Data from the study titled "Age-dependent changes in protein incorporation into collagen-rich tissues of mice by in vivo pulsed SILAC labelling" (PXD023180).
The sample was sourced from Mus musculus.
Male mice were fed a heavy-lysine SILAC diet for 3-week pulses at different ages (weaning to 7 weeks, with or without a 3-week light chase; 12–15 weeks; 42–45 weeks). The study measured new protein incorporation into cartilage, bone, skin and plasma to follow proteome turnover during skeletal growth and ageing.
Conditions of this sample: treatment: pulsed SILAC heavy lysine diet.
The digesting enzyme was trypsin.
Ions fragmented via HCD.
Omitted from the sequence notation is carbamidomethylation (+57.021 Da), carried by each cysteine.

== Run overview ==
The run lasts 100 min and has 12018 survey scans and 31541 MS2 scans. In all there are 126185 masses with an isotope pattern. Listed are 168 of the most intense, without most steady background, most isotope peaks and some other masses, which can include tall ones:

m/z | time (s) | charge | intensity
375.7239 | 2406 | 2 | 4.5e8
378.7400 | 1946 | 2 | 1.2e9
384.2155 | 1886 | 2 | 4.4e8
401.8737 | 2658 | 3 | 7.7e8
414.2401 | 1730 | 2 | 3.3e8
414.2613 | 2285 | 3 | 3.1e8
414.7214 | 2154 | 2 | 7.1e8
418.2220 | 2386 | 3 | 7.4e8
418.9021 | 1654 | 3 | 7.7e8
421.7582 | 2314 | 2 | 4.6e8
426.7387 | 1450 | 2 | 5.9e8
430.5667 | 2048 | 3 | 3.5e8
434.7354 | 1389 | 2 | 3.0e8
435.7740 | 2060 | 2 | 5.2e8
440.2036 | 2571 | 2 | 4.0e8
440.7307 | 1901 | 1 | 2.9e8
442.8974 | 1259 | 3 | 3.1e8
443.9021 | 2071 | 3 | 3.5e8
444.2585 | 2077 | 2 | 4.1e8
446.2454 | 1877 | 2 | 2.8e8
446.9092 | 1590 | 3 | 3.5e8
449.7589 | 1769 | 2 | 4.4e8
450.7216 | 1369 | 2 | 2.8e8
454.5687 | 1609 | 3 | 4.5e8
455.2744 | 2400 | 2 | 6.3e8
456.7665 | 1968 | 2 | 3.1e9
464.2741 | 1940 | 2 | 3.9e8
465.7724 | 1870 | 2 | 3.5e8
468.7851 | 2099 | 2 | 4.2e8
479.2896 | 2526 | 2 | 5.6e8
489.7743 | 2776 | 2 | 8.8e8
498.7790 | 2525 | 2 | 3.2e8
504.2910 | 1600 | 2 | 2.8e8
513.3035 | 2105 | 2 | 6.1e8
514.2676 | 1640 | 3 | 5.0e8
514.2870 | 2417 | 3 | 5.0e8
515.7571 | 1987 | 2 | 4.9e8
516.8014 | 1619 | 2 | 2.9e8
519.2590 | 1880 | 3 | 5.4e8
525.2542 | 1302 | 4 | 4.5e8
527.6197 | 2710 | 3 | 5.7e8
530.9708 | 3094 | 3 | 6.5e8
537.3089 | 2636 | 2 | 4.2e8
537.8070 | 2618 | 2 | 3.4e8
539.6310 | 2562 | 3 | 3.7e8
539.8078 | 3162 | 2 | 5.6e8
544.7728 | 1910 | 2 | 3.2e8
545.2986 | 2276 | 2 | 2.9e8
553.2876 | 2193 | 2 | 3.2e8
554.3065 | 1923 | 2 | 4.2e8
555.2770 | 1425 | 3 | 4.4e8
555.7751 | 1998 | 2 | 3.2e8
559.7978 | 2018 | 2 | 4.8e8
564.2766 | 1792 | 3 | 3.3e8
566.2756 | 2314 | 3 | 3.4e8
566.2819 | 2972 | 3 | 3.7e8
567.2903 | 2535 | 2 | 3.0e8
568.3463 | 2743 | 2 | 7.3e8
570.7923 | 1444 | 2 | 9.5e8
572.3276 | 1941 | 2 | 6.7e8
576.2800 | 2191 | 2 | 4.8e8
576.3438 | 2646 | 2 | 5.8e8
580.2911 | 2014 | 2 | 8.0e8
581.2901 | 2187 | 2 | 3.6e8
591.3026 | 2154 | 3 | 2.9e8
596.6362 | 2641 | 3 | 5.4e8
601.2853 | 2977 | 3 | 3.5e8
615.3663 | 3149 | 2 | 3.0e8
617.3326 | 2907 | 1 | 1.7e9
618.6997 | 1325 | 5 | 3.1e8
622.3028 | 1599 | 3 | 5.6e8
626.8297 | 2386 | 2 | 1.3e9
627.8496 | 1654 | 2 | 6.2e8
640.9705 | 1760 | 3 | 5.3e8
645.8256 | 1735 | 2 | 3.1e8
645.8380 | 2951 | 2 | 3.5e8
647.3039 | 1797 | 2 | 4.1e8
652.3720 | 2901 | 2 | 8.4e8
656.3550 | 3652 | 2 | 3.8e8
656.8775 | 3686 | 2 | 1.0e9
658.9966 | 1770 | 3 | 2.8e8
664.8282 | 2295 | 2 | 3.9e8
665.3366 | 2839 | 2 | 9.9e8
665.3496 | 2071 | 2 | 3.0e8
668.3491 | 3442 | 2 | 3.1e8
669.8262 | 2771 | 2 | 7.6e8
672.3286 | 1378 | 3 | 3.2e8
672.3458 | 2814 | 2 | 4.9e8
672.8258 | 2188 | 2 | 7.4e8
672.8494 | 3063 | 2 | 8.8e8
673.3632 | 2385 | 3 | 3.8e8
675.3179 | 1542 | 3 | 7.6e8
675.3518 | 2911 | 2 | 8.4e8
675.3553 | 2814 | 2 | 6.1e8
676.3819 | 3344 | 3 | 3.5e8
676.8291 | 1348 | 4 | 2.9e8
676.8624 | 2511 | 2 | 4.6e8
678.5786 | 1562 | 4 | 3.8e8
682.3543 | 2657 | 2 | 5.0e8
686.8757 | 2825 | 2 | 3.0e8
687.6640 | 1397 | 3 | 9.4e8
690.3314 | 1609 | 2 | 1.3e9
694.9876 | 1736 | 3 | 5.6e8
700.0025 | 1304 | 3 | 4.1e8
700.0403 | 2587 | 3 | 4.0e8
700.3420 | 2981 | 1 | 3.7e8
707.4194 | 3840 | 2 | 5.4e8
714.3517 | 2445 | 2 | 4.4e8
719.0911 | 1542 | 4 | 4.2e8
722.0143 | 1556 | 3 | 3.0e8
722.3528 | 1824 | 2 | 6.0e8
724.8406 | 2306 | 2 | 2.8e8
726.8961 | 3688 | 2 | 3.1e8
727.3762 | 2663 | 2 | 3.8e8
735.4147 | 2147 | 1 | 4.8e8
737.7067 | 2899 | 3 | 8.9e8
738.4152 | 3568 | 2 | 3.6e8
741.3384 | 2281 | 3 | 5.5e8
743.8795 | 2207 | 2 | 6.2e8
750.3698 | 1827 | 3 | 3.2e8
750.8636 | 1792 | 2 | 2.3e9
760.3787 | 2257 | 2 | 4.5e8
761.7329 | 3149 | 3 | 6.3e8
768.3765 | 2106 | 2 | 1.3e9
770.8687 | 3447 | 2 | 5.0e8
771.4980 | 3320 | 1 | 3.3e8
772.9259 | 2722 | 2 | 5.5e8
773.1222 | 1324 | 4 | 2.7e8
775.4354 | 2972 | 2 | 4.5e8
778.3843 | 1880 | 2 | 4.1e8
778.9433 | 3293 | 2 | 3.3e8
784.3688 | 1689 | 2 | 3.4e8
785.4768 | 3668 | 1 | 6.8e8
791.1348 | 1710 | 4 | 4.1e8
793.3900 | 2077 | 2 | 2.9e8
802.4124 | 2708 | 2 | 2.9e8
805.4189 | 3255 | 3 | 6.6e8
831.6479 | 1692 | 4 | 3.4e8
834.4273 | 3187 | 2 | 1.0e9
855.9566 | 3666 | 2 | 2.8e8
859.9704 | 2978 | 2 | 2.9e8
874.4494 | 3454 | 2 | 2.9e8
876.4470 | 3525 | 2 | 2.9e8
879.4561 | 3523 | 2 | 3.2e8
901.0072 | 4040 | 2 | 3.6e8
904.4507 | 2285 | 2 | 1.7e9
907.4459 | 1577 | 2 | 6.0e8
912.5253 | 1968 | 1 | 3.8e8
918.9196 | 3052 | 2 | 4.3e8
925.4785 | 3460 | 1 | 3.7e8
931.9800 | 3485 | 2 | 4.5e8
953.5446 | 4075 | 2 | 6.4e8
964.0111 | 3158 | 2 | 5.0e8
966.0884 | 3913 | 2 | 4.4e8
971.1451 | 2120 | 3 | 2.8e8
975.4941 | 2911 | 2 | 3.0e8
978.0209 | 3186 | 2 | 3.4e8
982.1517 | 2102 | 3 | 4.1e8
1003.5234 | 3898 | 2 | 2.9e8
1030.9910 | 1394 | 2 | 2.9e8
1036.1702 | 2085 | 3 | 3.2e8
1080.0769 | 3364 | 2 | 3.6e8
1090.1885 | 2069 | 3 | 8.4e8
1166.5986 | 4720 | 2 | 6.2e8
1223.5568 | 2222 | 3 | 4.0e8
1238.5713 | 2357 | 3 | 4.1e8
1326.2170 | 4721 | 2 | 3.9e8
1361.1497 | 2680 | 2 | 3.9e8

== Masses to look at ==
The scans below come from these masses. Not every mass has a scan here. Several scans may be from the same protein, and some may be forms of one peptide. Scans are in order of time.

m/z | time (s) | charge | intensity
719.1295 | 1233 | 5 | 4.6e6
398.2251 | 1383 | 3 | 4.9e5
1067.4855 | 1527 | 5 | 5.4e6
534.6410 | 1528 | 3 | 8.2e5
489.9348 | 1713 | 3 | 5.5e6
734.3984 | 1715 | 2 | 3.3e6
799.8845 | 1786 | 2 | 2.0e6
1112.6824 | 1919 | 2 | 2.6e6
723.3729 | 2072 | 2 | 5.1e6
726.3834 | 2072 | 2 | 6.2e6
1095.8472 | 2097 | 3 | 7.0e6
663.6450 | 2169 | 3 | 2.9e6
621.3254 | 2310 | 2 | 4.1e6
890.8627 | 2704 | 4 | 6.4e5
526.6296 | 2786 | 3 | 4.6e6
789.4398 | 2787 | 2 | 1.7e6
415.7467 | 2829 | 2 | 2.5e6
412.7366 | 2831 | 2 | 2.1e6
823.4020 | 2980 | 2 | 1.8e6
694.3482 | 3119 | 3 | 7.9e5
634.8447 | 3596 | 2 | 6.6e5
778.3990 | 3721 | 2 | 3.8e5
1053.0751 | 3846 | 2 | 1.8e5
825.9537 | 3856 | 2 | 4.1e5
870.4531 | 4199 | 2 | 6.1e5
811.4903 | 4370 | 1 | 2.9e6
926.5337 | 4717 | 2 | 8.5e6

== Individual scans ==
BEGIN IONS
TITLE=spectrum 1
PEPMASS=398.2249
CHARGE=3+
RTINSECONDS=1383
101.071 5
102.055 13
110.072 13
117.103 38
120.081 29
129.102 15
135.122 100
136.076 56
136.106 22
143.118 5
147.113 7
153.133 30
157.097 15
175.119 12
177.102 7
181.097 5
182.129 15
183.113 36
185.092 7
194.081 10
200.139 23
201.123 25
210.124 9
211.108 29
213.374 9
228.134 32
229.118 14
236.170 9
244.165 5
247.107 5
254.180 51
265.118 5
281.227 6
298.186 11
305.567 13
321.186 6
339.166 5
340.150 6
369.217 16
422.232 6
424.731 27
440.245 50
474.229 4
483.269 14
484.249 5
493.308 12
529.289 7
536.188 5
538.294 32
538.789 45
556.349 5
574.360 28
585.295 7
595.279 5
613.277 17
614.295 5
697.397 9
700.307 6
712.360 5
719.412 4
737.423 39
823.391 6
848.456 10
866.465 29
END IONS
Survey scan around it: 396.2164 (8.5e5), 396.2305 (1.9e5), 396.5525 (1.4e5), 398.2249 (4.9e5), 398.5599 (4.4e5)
Match: VQVEYK[+6.0201]GETK[+6.0201]
Est. probability: 99%
Fragment ions: y1 153.13; y2 254.18; y4 440.25; y5 574.36; y6 737.42; y6 2+ 369.22; y7 866.47; y8 2+ 483.27; b2 228.13; y1-H2O 135.12; y1-NH3 136.11; y2-H2O 236.17; y3-H2O 2+ 183.11; y4-H2O 422.23; y5-H2O 556.35; y6-H2O 719.41; y7-H2O 848.46; y7-H2O 2+ 424.73; y9-H2O 2+ 538.29; y9-NH3 2+ 538.79; b2-H2O 210.12; b2-NH3 211.11; a2 200.14; VE-CO internal 201.12; VE internal 229.12; YK[+6.0201] internal 298.19; K[+6.0201]GE internal 321.19; EYK[+6.0201]G internal 484.25; imm Q 101.07; imm E 102.06; imm Y 136.08

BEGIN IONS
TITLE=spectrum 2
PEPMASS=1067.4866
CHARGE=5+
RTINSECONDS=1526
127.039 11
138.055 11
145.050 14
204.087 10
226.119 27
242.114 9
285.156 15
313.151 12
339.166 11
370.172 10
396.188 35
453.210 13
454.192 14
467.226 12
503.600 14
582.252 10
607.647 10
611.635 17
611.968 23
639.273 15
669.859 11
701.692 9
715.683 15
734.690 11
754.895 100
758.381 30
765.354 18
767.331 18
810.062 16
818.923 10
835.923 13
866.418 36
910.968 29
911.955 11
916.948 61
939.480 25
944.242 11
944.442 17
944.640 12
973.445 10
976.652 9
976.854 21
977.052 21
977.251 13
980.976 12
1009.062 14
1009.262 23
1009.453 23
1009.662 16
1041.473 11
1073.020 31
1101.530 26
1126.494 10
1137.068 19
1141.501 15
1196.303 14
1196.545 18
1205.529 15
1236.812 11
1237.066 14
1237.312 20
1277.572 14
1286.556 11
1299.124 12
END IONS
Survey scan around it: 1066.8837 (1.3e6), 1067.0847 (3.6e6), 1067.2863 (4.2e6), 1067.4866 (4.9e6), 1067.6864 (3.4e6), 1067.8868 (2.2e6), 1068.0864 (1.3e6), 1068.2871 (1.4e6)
Match: no peptide assigned

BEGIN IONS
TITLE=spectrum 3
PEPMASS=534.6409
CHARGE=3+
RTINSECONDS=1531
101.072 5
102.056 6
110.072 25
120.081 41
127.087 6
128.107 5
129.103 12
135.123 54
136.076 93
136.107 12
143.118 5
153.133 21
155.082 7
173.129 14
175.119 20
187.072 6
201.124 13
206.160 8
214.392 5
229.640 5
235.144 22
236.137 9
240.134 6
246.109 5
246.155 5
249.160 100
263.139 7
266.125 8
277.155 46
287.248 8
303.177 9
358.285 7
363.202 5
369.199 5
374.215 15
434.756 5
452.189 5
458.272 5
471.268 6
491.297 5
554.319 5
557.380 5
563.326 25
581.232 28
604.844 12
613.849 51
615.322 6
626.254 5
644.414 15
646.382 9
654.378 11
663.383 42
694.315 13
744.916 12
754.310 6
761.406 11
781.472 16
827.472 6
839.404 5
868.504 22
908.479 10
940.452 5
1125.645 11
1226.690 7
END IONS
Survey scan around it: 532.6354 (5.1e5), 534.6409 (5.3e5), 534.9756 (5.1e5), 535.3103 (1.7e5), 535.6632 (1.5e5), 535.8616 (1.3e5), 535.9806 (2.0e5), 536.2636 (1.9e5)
Match: IYVTGSLSHSAQAK[+6.0201]K[+6.0201]
Est. probability: 99%
Fragment ions: y1 153.13; y2 287.25; y3 358.29; y5 557.38; y6 644.41; y7 781.47; y8 868.50; y8 2+ 434.76; y9 2+ 491.30; y11 1125.65; y11 2+ 563.33; y12 1226.69; y12 2+ 613.85; y13 2+ 663.38; y14 2+ 744.92; b2 277.16; y1-H2O 135.12; y1-NH3 136.11; y11-H2O 2+ 554.32; y12-H2O 2+ 604.84; y13-H2O 2+ 654.38; a2 249.16; VT-CO internal 173.13; VT internal 201.12; AK[+6.0201] internal 206.16; YV-CO internal 235.14; TGS internal 246.11; YV internal 263.14; imm Q 101.07; imm H 110.07; imm Y 136.08

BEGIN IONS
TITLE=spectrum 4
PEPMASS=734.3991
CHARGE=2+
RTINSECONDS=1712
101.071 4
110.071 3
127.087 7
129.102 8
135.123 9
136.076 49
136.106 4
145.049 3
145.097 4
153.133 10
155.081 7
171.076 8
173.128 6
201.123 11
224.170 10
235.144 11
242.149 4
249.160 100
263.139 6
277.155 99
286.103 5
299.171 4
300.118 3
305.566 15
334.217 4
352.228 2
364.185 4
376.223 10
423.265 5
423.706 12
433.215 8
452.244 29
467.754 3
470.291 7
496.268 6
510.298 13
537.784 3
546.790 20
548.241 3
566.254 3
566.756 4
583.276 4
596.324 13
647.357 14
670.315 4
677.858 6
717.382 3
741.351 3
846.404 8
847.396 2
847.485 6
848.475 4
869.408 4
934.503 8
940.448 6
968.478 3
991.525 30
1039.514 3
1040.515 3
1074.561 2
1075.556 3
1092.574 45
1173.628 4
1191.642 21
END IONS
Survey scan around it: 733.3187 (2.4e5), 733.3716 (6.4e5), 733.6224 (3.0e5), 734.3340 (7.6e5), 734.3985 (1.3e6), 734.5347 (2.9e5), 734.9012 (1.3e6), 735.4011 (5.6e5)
Against scan 3, the neutral mass is about 134.12 Da lighter. Recurring here: that scan's b2 and y1. Moved by the same mass: that scan's y3 to 224.17 (y2 here), y5 to 423.27 (y4 here), y6 to 510.30 (y5 here), y7 to 647.36 (y6 here), y11 to 991.53 (y10 here).
Match: IYVTGSLSHSAQAK[+6.0201]
Est. probability: 99%
Fragment ions: y1 153.13; y2 224.17; y3 352.23; y4 423.27; y5 510.30; y6 647.36; y9 934.50; y9 2+ 467.75; y10 991.53; y10 2+ 496.27; y11 1092.57; y11 2+ 546.79; y12 1191.64; y12 2+ 596.32; y13 2+ 677.86; b2 277.16; b3 376.22; y1-H2O 135.12; y1-NH3 136.11; y3-H2O 334.22; y11-H2O 1074.56; y11-NH3 1075.56; y11-H2O 2+ 537.78; y12-H2O 1173.63; a2 249.16; VT-CO internal 173.13; VT internal 201.12; YV-CO internal 235.14; YV internal 263.14; YVT internal 364.19; imm Q 101.07; imm H 110.07; imm Y 136.08

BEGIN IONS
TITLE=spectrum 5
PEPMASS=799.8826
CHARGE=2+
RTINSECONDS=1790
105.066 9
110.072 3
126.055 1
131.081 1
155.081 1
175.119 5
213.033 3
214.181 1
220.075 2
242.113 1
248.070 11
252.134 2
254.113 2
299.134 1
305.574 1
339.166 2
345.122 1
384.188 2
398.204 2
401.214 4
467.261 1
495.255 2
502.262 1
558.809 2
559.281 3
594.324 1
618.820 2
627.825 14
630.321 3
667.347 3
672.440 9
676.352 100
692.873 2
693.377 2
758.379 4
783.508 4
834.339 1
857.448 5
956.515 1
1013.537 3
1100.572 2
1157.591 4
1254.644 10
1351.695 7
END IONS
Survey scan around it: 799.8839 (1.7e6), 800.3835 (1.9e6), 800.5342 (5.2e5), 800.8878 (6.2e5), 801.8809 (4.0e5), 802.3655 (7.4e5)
Match: SCPPGSGVVQAGTPER
Est. probability: 99%
Fragment ions: y1 175.12; y3 401.21; y4 502.26; y5 559.28; y6 630.32; y7 758.38; y8 857.45; y9 956.52; y10 1013.54; y11 1100.57; y12 1157.59; y13 1254.64; y13 2+ 627.83; y14 1351.70; y14 2+ 676.35; b2 248.07; b3 345.12; y3-NH3 384.19; y13-H2O 2+ 618.82; y14-H2O 2+ 667.35; a2 220.08; PG internal 155.08; PGS internal 242.11; PPG internal 252.13; PGSG internal 299.13; PPGS internal 339.17; PGSGV internal 398.20; PPGSGV internal 495.26

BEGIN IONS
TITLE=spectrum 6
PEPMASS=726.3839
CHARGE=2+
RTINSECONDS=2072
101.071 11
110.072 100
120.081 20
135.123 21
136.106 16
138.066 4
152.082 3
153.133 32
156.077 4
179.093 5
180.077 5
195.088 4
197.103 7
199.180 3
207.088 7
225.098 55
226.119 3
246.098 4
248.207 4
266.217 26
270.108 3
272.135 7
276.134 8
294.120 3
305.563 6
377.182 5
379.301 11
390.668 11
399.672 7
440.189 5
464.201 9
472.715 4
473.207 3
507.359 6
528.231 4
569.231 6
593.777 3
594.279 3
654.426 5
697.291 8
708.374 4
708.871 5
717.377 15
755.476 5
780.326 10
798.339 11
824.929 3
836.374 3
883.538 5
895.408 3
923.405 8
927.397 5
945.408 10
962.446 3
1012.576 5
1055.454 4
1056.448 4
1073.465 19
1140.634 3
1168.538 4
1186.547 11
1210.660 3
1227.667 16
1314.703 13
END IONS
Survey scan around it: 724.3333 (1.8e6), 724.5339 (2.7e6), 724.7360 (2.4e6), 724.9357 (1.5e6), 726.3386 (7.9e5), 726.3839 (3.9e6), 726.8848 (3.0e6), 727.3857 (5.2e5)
Match: HSSQEQTFQLLK[+6.0201]
Est. probability: 99%
Fragment ions: y1 153.13; y2 266.22; y3 379.30; y4 507.36; y5 654.43; y6 755.48; y7 883.54; y8 1012.58; y9 1140.63; y10 1227.67; y11 1314.70; b2 225.10; b4 440.19; b5 569.23; b6 697.29; b7 798.34; b7 2+ 399.67; b8 945.41; b8 2+ 473.21; b9 1073.47; b10 1186.55; b10 2+ 593.78; y1-H2O 135.12; y1-NH3 136.11; y2-H2O 248.21; b2-H2O 207.09; b3-H2O 294.12; b7-H2O 780.33; b7-H2O 2+ 390.67; b8-H2O 927.40; b8-H2O 2+ 464.20; b9-H2O 1055.45; b9-H2O 2+ 528.23; b10-H2O 1168.54; a2 197.10; p-H2O 2+ 717.38; FQ internal 276.13; QTF internal 377.18; imm Q 101.07; imm H 110.07; imm F 120.08; b10 2+ M+1 594.28; b9-H2O M+1 1056.45

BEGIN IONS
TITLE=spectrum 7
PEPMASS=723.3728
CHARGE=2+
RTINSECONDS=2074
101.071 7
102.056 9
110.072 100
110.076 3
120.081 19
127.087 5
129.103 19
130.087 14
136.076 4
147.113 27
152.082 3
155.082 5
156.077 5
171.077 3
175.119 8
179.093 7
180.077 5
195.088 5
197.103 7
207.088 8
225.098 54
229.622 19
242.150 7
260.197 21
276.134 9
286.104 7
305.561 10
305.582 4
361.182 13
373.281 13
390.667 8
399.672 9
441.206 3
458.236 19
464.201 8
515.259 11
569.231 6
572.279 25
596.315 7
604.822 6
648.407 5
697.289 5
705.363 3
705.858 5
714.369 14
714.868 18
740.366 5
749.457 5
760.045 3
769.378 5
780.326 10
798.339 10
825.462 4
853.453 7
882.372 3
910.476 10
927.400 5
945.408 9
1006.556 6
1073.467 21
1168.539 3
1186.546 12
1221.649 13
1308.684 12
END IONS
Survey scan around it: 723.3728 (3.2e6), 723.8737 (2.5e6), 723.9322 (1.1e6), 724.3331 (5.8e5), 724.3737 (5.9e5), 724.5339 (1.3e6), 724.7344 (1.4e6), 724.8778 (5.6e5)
Compared with scan 6, this peptide measures about 6.02 Da lighter. Recurring here: that scan's b2, b5, b6, b7, b7 2+, b8, b9 and b10. Moved by the same mass: that scan's y1 to 147.11, y2 to 260.20, y3 to 373.28, y5 to 648.41, y6 to 749.46.
Match: HSSQEQTFQLLK
Est. probability: 99%
Fragment ions: y1 147.11; y2 260.20; y3 373.28; y5 648.41; y6 749.46; y8 1006.56; y10 1221.65; y11 1308.68; b2 225.10; b5 569.23; b6 697.29; b7 798.34; b7 2+ 399.67; b8 945.41; b9 1073.47; b10 1186.55; y1-H2O 129.10; y1-NH3 130.09; b2-H2O 207.09; b7-H2O 780.33; b7-H2O 2+ 390.67; b8-H2O 927.40; b8-H2O 2+ 464.20; b10-H2O 1168.54; a2 197.10; p-H2O 2+ 714.37; QL internal 242.15; FQ internal 276.13; imm Q 101.07; imm E 102.06; imm H 110.07; imm F 120.08; p-H2O 2+ M+1 714.87

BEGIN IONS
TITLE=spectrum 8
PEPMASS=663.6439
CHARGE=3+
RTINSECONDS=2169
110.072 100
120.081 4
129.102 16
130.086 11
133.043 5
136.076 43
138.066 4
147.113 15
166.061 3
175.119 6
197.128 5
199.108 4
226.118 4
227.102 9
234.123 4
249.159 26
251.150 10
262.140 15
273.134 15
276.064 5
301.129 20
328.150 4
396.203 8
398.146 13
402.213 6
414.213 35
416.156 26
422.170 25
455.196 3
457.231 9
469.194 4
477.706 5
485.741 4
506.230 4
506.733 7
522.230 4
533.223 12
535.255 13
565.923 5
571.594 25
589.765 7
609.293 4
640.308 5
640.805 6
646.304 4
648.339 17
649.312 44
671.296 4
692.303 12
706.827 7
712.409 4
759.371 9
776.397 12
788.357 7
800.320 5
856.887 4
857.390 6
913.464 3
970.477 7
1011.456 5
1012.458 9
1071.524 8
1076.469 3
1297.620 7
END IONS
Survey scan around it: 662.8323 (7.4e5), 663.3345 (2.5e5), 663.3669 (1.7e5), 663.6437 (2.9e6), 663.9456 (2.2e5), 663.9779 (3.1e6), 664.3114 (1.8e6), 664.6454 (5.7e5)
Match: YLHYDPETGHQLLCDK
Est. probability: 99%
Fragment ions: y1 147.11; y2 262.14; y3 422.17; y4 535.26; y5 648.34; y6 776.40; y7 2+ 457.23; y8 970.48; y8 2+ 485.74; y9 1071.52; y11 1297.62; y11 2+ 649.31; y12 2+ 706.83; y13 2+ 788.36; y14 2+ 856.89; y14 3+ 571.59; y15 3+ 609.29; b3 414.21; b5 692.30; b9 1076.47; b11 2+ 671.30; y1-H2O 129.10; y1-NH3 130.09; y6-NH3 759.37; y11-H2O 2+ 640.31; y11-NH3 2+ 640.81; b3-H2O 396.20; a2 249.16; PE-CO internal 199.11; PE internal 227.10; LH internal 251.15; HY-CO internal 273.13; CD internal 276.06; HY internal 301.13; PET internal 328.15; HYD internal 416.16; PETGH internal 522.23; imm H 110.07; imm C(cam) 133.04; imm Y 136.08; y14 2+ M+1 857.39

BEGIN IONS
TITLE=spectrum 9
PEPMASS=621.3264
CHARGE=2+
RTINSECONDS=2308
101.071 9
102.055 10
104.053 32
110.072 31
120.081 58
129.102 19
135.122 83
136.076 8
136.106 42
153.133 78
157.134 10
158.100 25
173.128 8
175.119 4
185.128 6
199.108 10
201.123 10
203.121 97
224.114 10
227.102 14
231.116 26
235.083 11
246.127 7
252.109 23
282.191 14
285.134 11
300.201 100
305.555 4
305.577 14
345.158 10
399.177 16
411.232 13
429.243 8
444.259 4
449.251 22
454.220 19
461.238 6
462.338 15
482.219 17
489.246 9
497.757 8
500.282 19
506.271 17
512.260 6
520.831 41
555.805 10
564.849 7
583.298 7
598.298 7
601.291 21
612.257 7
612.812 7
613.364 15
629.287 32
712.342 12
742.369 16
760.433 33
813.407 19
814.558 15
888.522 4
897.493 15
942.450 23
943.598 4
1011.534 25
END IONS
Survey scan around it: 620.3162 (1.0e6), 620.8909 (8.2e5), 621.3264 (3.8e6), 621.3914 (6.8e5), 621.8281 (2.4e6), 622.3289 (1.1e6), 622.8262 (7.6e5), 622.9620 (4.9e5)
Match: MVNHFIAEFK[+6.0201]
Est. probability: 99%
Fragment ions: y1 153.13; y2 300.20; y3 429.24; y4 500.28; y5 613.36; y6 760.43; y7 897.49; y7 2+ 449.25; y8 1011.53; y8 2+ 506.27; y9 2+ 555.81; b2 231.12; b3 345.16; b4 482.22; b5 629.29; b6 742.37; b7 813.41; b8 942.45; y1-H2O 135.12; y1-NH3 136.11; y2-H2O 282.19; y3-H2O 411.23; y8-NH3 2+ 497.76; b5-NH3 612.26; a2 203.12; a4 454.22; a5 601.29; p-NH3 2+ 612.81; IA-CO internal 157.13; IA internal 185.13; NH-CO internal 224.11; NH internal 252.11; HF internal 285.13; NHF internal 399.18; FIAE internal 461.24; NHFI internal 512.26; imm E 102.06; imm M 104.05; imm H 110.07; imm F 120.08

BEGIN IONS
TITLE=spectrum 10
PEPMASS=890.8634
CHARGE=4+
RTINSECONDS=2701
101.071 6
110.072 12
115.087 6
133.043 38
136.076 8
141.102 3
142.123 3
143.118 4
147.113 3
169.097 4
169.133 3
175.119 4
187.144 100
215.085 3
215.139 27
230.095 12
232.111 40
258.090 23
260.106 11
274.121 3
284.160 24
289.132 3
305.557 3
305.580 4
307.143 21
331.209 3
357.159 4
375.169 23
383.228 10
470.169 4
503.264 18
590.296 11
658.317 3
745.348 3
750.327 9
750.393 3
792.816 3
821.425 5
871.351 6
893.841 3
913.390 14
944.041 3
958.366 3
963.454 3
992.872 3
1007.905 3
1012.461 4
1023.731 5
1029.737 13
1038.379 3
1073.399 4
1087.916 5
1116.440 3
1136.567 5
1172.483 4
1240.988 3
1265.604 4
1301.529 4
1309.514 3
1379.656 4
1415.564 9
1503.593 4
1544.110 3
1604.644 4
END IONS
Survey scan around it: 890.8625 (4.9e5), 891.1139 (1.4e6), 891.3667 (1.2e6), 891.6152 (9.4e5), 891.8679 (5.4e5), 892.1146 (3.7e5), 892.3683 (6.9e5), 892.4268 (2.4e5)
Match: TLCVPCPDHSYTDSWHTSDECVYCSPVCK
Est. probability: 99%
Fragment ions: y1 147.11; y2 307.14; y4 503.26; y5 590.30; y6 750.33; y7 913.39; y8 1012.46; y9 1172.48; y10 1301.53; y12 1503.59; y13 1604.64; y14 2+ 871.35; y16 2+ 1007.91; y20 2+ 1240.99; y21 2+ 1309.51; y23 2+ 1415.56; y23 3+ 944.04; y25 2+ 1544.11; y25 3+ 1029.74; b2 215.14; b3 375.17; y2-H2O 289.13; b3-H2O 357.16; a2 187.14; PC-CO internal 230.10; CV-CO internal 232.11; PC internal 258.09; CV internal 260.11; LC internal 274.12; SPV internal 284.16; PCPD internal 470.17; imm H 110.07; imm C(cam) 133.04; imm Y 136.08
Likely co-fragmented peptide: VDATEESDLAQQYGVR (2+), giving y1 175.12; y3 331.21; y6 750.39; y7 821.43; y10 1136.57; y11 1265.60

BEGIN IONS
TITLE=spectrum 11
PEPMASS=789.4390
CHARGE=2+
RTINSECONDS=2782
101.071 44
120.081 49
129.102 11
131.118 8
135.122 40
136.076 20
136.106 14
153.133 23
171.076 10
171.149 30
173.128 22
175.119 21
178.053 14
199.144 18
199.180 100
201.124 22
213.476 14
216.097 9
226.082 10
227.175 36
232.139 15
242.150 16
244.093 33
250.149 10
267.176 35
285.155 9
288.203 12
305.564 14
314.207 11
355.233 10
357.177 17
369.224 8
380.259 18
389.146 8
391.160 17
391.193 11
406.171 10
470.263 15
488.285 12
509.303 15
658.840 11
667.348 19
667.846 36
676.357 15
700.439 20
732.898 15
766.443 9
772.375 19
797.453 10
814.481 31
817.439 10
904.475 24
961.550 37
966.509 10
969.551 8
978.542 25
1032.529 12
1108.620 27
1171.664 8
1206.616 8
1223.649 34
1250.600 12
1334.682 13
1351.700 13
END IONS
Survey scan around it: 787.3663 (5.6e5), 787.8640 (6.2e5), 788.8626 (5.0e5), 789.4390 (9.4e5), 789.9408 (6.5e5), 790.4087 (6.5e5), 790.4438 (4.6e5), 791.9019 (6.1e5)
Match: LLQDFFNGK[+6.0201]ELNK[+6.0201]
Est. probability: 99%
Fragment ions: y1 153.13; y2 267.18; y3 380.26; y4 509.30; y6 700.44; y7 814.48; y8 961.55; y9 1108.62; y10 1223.65; y11 1351.70; y11 2+ 676.36; y12 2+ 732.90; b2 227.18; b3 355.23; b4 470.26; y1-H2O 135.12; y1-NH3 136.11; y2-NH3 250.15; y7-NH3 797.45; y10-NH3 1206.62; y11-NH3 1334.68; y11-H2O 2+ 667.35; y11-NH3 2+ 667.85; a2 199.18; QD-CO internal 216.10; LQ internal 242.15; QD internal 244.09; LQD internal 357.18; QDF internal 391.16; imm Q 101.07; imm F 120.08

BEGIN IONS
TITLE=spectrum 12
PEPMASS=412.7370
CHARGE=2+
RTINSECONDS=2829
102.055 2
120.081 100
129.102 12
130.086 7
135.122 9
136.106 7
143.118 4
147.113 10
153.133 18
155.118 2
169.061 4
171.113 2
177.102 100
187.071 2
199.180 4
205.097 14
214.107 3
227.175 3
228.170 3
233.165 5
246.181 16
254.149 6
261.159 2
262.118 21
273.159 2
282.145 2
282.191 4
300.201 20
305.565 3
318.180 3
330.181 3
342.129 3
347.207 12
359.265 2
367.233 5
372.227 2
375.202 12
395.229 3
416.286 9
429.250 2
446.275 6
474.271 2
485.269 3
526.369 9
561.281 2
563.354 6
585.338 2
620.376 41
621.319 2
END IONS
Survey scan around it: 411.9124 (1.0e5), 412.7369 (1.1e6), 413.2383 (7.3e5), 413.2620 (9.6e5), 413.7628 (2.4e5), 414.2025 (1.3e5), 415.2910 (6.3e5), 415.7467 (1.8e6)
Match: GFGFGLVK
Est. probability: 99%
Fragment ions: y1 147.11; y2 246.18; y3 359.27; y4 416.29; y5 563.35; y6 620.38; b2 205.10; b3 262.12; y1-H2O 129.10; y1-NH3 130.09; y2-H2O 228.17; b6-H2O 561.28; a2 177.10; GL-CO internal 143.12; GL internal 171.11; FGL internal 318.18; GFGL internal 375.20; imm F 120.08

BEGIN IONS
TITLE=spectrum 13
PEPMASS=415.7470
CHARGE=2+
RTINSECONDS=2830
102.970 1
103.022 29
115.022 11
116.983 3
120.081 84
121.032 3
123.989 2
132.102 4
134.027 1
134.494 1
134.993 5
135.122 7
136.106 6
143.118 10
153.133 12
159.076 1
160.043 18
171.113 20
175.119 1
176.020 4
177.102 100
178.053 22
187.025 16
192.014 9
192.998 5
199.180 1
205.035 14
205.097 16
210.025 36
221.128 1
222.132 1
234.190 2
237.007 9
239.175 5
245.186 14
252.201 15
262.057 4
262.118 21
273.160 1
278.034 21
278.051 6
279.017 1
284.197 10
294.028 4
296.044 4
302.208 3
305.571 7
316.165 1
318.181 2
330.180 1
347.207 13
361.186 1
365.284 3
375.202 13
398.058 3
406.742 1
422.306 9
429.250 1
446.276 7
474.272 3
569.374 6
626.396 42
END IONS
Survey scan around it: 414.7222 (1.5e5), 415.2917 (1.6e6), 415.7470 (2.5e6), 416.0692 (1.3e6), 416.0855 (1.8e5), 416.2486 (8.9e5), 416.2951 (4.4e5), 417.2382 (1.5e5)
Compared with scan 12, the neutral mass is about 6.02 Da heavier. Recurring here: that scan's b2 and b3. Moved by the same mass: that scan's y1 to 153.13, y2 to 252.20, y3 to 365.28, y4 to 422.31, y5 to 569.37.
Match: GFGFGLVK[+6.0201]
Est. probability: 99%
Fragment ions: y1 153.13; y2 252.20; y3 365.28; y4 422.31; y5 569.37; y6 626.40; b2 205.10; b3 262.12; y1-H2O 135.12; y1-NH3 136.11; y2-H2O 234.19; a2 177.10; p-H2O 2+ 406.74; GL-CO internal 143.12; GL internal 171.11; FGL internal 318.18; GFGL internal 375.20; imm F 120.08

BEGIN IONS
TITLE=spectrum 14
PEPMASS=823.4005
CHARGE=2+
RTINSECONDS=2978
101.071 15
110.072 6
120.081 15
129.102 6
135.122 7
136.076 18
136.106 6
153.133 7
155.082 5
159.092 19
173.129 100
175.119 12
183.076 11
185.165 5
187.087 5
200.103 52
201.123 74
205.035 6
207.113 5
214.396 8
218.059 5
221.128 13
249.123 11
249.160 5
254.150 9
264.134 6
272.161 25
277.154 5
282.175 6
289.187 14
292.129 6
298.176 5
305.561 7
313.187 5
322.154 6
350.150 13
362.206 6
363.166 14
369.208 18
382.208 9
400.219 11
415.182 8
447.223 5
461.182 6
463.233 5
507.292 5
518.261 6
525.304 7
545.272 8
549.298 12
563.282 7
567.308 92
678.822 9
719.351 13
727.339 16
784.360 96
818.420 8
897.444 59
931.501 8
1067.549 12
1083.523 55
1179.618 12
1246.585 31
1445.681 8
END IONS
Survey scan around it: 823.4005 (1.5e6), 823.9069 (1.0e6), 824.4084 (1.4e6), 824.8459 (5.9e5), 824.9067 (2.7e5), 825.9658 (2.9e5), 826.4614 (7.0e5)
Match: SIAQYWLGCPTSEK[+6.0201]
Est. probability: 99%
Fragment ions: y1 153.13; y2 282.18; y3 369.21; y5 567.31; y6 727.34; y7 784.36; y8 897.44; y9 1083.52; y10 1246.59; y12 1445.68; b2 201.12; b3 272.16; b4 400.22; b5 563.28; y1-H2O 135.12; y1-NH3 136.11; y5-H2O 549.30; y11-H2O 2+ 678.82; b3-H2O 254.15; b4-H2O 382.21; b5-H2O 545.27; a2 173.13; AQ internal 200.10; GC internal 218.06; QY-CO internal 264.13; QY internal 292.13; IAQ internal 313.19; YW-CO internal 322.15; YW internal 350.15; AQY internal 363.17; PTSE internal 415.18; YWL internal 463.23; imm Q 101.07; imm Y 136.08; imm W 159.09

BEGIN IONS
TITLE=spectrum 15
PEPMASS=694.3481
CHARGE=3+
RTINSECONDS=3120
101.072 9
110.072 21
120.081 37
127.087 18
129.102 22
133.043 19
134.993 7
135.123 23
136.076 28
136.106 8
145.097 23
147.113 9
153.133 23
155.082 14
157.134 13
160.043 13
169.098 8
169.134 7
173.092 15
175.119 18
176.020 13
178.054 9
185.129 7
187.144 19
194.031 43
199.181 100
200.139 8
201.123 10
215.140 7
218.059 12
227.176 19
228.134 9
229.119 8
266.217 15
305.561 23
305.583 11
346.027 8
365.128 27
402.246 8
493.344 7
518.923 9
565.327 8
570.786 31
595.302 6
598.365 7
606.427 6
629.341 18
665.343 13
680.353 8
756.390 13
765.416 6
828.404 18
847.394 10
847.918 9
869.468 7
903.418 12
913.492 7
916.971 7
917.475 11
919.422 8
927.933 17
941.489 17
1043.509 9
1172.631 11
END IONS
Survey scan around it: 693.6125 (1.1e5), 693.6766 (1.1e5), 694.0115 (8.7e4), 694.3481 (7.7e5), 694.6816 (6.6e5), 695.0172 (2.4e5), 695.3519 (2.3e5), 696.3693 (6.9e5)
Match: LICGFMDDCK[+6.0201]NDINLLK[+6.0201]
Est. probability: 99%
Fragment ions: y1 153.13; y2 266.22; y4 493.34; y5 606.43; y9 2+ 565.33; y11 2+ 680.35; y14 2+ 847.92; y15 2+ 927.93; b2 227.18; y1-H2O 135.12; y1-NH3 136.11; y15-NH3 2+ 919.42; a2 199.18; CGF internal 365.13; imm F 120.08; imm C(cam) 133.04

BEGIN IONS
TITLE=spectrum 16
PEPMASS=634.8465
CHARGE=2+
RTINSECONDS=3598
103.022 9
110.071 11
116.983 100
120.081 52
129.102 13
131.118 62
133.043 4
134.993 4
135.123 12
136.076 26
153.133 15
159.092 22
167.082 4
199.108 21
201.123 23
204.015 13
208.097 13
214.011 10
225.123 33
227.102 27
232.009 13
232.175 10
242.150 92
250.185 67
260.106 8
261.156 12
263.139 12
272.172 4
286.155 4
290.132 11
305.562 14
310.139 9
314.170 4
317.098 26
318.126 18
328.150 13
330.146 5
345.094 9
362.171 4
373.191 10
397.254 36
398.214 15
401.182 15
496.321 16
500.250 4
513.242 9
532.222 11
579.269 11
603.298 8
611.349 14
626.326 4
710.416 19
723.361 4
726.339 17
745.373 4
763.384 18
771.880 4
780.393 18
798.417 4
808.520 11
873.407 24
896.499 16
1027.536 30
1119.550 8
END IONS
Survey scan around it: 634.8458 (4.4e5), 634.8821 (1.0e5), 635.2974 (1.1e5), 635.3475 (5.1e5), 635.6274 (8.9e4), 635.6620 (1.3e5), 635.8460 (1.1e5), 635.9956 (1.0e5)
Match: LQMWVDVFPK[+6.0201]
Est. probability: 99%
Fragment ions: y1 153.13; y2 250.19; y3 397.25; y4 496.32; y5 611.35; y6 710.42; y7 896.50; y8 1027.54; b2 242.15; b3 373.19; y1-H2O 135.12; y2-H2O 232.18; b2-NH3 225.12; p-NH3 2+ 626.33; VDV internal 314.17; DVF internal 362.17; WVD internal 401.18; WVDV internal 500.25; MWVD internal 532.22; imm F 120.08; imm W 159.09

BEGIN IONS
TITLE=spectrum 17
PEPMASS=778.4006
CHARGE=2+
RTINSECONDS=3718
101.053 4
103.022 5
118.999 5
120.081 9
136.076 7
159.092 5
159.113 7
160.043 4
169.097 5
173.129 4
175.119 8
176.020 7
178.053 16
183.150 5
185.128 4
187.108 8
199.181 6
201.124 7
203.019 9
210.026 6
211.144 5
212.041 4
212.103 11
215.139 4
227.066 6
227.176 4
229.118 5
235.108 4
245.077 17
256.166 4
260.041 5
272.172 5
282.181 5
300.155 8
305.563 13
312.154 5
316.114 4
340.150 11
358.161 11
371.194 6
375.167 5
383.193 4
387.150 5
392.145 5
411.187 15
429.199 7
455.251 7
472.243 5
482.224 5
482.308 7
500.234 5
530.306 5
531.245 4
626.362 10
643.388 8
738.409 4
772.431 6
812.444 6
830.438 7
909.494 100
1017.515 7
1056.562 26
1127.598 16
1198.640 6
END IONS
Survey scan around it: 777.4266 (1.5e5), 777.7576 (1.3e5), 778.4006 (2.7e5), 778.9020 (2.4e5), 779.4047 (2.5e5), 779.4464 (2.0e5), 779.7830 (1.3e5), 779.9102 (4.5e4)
Match: EDLAAFPWGSPLPR
Est. probability: 99%
Fragment ions: y1 175.12; y2 272.17; y4 482.31; y6 626.36; y7 812.44; y8 909.49; y8 2+ 455.25; y9 1056.56; y10 1127.60; y11 1198.64; b2 245.08; b3 358.16; b4 429.20; b5 500.23; b2-H2O 227.07; b3-H2O 340.15; b4-H2O 411.19; b5-H2O 482.22; a5 472.24; PL-CO internal 183.15; LA internal 185.13; DL-CO internal 201.12; PL internal 211.14; DL internal 229.12; LAA internal 256.17; DLA internal 300.16; DLAA internal 371.19; imm F 120.08; imm W 159.09

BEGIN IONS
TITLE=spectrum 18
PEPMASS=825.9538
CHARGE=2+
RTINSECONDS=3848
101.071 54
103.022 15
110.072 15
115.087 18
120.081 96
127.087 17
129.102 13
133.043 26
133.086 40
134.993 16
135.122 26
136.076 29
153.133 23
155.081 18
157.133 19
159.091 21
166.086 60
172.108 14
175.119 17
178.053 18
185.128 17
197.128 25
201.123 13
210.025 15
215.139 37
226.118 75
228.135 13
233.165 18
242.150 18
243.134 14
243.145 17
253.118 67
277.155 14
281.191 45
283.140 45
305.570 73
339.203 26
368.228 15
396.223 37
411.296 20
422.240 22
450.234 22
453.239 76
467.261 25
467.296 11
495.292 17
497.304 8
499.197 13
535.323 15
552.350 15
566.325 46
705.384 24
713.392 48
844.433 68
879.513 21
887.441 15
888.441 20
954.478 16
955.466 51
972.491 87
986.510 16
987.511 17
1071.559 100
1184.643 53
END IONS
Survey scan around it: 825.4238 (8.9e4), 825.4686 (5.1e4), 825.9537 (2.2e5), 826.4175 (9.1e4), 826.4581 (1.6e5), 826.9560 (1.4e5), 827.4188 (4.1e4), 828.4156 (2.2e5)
Match: LAGPQLVQMFIGDGAK[+6.0201]
Est. probability: 99%
Fragment ions: y1 153.13; y3 281.19; y4 396.22; y5 453.24; y6 566.33; y7 713.39; y8 844.43; y9 972.49; y10 1071.56; y11 1184.64; y13 2+ 705.38; b2 185.13; b3 242.15; b4 339.20; b5 467.26; y1-H2O 135.12; y9-H2O 954.48; y9-NH3 955.47; b5-NH3 450.23; a2 157.13; GP-CO internal 127.09; GP internal 155.08; PQ internal 226.12; VQ internal 228.14; GPQ internal 283.14; imm Q 101.07; imm F 120.08

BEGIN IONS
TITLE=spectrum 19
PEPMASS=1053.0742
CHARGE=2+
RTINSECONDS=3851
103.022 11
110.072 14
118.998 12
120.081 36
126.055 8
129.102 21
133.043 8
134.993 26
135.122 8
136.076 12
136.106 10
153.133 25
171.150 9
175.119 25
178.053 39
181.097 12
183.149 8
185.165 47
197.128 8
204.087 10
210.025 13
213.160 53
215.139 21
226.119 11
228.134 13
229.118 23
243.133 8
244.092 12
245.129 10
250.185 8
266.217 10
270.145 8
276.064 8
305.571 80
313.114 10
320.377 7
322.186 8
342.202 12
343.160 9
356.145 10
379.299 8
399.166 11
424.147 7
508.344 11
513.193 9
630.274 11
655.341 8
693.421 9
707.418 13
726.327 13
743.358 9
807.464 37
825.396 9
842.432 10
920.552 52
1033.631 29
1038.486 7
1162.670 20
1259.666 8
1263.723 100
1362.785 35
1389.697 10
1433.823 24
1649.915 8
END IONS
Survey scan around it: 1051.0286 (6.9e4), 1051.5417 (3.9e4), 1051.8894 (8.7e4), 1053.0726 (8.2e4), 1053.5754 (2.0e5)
Match: IVENSEAVTEILNNAELLK[+6.0201]
Est. probability: 99%
Fragment ions: y1 153.13; y2 266.22; y3 379.30; y4 508.34; y6 693.42; y7 807.46; y8 920.55; y9 1033.63; y10 1162.67; y11 1263.72; y12 1362.79; y13 1433.82; y15 1649.92; b2 213.16; b3 342.20; b7 743.36; b8 842.43; y1-H2O 135.12; y1-NH3 136.11; b7-NH3 726.33; b8-NH3 825.40; a2 185.17; EI-CO internal 215.14; LN internal 228.13; VE internal 229.12; EI internal 243.13; EN internal 244.09; VEN internal 343.16

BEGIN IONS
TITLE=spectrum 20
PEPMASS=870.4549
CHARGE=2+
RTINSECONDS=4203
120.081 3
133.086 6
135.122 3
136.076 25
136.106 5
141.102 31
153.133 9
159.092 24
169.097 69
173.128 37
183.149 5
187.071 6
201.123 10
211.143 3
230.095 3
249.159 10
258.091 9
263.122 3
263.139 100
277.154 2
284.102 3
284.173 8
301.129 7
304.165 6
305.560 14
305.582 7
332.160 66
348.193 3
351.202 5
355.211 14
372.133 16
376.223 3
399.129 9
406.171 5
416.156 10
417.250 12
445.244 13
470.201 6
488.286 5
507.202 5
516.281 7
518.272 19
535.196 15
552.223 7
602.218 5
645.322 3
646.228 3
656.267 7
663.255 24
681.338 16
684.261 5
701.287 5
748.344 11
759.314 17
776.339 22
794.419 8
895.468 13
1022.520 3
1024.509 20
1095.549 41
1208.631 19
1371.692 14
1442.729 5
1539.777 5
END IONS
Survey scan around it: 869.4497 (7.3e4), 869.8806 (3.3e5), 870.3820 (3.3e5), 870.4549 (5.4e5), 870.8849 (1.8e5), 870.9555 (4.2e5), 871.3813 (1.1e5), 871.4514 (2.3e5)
Match: SIPAYLAETLYYAMK[+6.0201]
Est. probability: 99%
Fragment ions: y1 153.13; y2 284.17; y3 355.21; y4 518.27; y5 681.34; y6 794.42; y7 895.47; y8 1024.51; y9 1095.55; y10 1208.63; y11 1371.69; y12 1442.73; y13 1539.78; b2 201.12; y1-H2O 135.12; y1-NH3 136.11; b4-H2O 351.20; a2 173.13; PAY internal 332.16; AYL internal 348.19; IPAY internal 445.24; PAYLA internal 516.28; PAYLAE internal 645.32; imm Y 136.08

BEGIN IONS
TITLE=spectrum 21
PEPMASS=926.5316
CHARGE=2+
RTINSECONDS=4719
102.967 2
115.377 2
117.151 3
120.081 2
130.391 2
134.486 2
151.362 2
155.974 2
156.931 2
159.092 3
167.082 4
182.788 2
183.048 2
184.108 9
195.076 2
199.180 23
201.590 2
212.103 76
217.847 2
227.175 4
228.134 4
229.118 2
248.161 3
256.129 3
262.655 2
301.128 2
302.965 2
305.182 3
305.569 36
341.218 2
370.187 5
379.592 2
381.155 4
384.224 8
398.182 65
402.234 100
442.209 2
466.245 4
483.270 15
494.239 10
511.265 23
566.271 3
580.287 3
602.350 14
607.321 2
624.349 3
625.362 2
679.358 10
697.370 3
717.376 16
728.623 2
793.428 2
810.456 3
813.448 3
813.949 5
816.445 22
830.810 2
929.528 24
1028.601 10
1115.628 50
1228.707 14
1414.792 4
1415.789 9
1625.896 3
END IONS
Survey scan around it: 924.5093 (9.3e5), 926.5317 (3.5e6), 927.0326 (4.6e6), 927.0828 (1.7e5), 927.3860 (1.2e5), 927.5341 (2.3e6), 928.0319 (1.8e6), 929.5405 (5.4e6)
Match: IIPNWLSVLVDSLPGTK
Est. probability: 99%
Fragment ions: y2 248.16; y3 305.18; y4 402.23; y6 602.35; y7 717.38; y8 816.45; y9 929.53; y10 1028.60; y11 1115.63; y12 1228.71; y13 1414.79; y15 1625.90; y15 2+ 813.45; b2 227.18; b5 624.35; y4-H2O 384.22; b5-NH3 607.32; a2 199.18; PN-CO internal 184.11; PN internal 212.10; PGT internal 256.13; NW internal 301.13; PNW internal 398.18; IPNW internal 511.27; PNWLSV internal 697.37; imm W 159.09; b5 M+1 625.36; y15 2+ M+1 813.95

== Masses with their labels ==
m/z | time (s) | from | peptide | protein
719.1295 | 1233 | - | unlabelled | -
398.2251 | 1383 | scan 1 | VQVEYK[+6.0201]GETK[+6.0201] | Hspa8
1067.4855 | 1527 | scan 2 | unlabelled | -
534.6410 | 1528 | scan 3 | IYVTGSLSHSAQAK[+6.0201]K[+6.0201] | Vtn
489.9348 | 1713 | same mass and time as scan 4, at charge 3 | IYVTGSLSHSAQAK[+6.0201] | Vtn
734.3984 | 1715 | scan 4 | IYVTGSLSHSAQAK[+6.0201] | Vtn
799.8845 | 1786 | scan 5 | SCPPGSGVVQAGTPER | Tnfrsf11b
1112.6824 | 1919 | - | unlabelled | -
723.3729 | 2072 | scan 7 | HSSQEQTFQLLK | Tnfrsf11b
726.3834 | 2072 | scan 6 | HSSQEQTFQLLK[+6.0201] | Tnfrsf11b
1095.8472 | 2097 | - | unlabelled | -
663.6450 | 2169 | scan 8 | YLHYDPETGHQLLCDK | Tnfrsf11b
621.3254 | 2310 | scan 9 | MVNHFIAEFK[+6.0201] | Hspa8
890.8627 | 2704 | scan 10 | TLCVPCPDHSYTDSWHTSDECVYCSPVCK | Tnfrsf11b
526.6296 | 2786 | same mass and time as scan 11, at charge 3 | LLQDFFNGK[+6.0201]ELNK[+6.0201] | Hspa8 (or a close relative)
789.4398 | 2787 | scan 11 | LLQDFFNGK[+6.0201]ELNK[+6.0201] | Hspa8 (or a close relative)
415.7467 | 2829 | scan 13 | GFGFGLVK[+6.0201] | Vdac2
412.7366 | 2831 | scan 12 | GFGFGLVK | Vdac2
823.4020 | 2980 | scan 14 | SIAQYWLGCPTSEK[+6.0201] | Vtn
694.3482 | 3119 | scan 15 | LICGFMDDCK[+6.0201]NDINLLK[+6.0201] | Glg1
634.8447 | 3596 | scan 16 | LQMWVDVFPK[+6.0201] | Myof
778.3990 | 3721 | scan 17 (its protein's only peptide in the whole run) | EDLAAFPWGSPLPR | Aoc2 (rests on one peptide)
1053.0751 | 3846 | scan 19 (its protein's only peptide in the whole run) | IVENSEAVTEILNNAELLK[+6.0201] | Psmd5 (rests on one peptide)
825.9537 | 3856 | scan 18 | LAGPQLVQMFIGDGAK[+6.0201] | Psmc3
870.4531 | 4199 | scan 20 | SIPAYLAETLYYAMK[+6.0201] | Anxa5
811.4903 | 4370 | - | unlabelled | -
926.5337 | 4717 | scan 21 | IIPNWLSVLVDSLPGTK | Tnfrsf11b

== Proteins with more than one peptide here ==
- Scans 1, 9 and 11: 3 peptides of Heat shock cognate 71 kDa protein (Hspa8, P63017). These scans cover residues 103-112, 237-246 and 349-361 of its 646 residues. 1 of the peptides could also come from a close relative.
- Scans 3, 4 and 14: 3 peptides of Vitronectin (Vtn, P29788). These scans cover residues 353-367 and 465-478 of its 478 residues.
- Scans 5, 6, 7, 8, 10 and 21: 5 peptides of Tumor necrosis factor receptor superfamily member 11B (Tnfrsf11b, O08712). These scans cover residues 28-43, 60-88, 123-138, 215-231 and 244-255 of its 401 residues.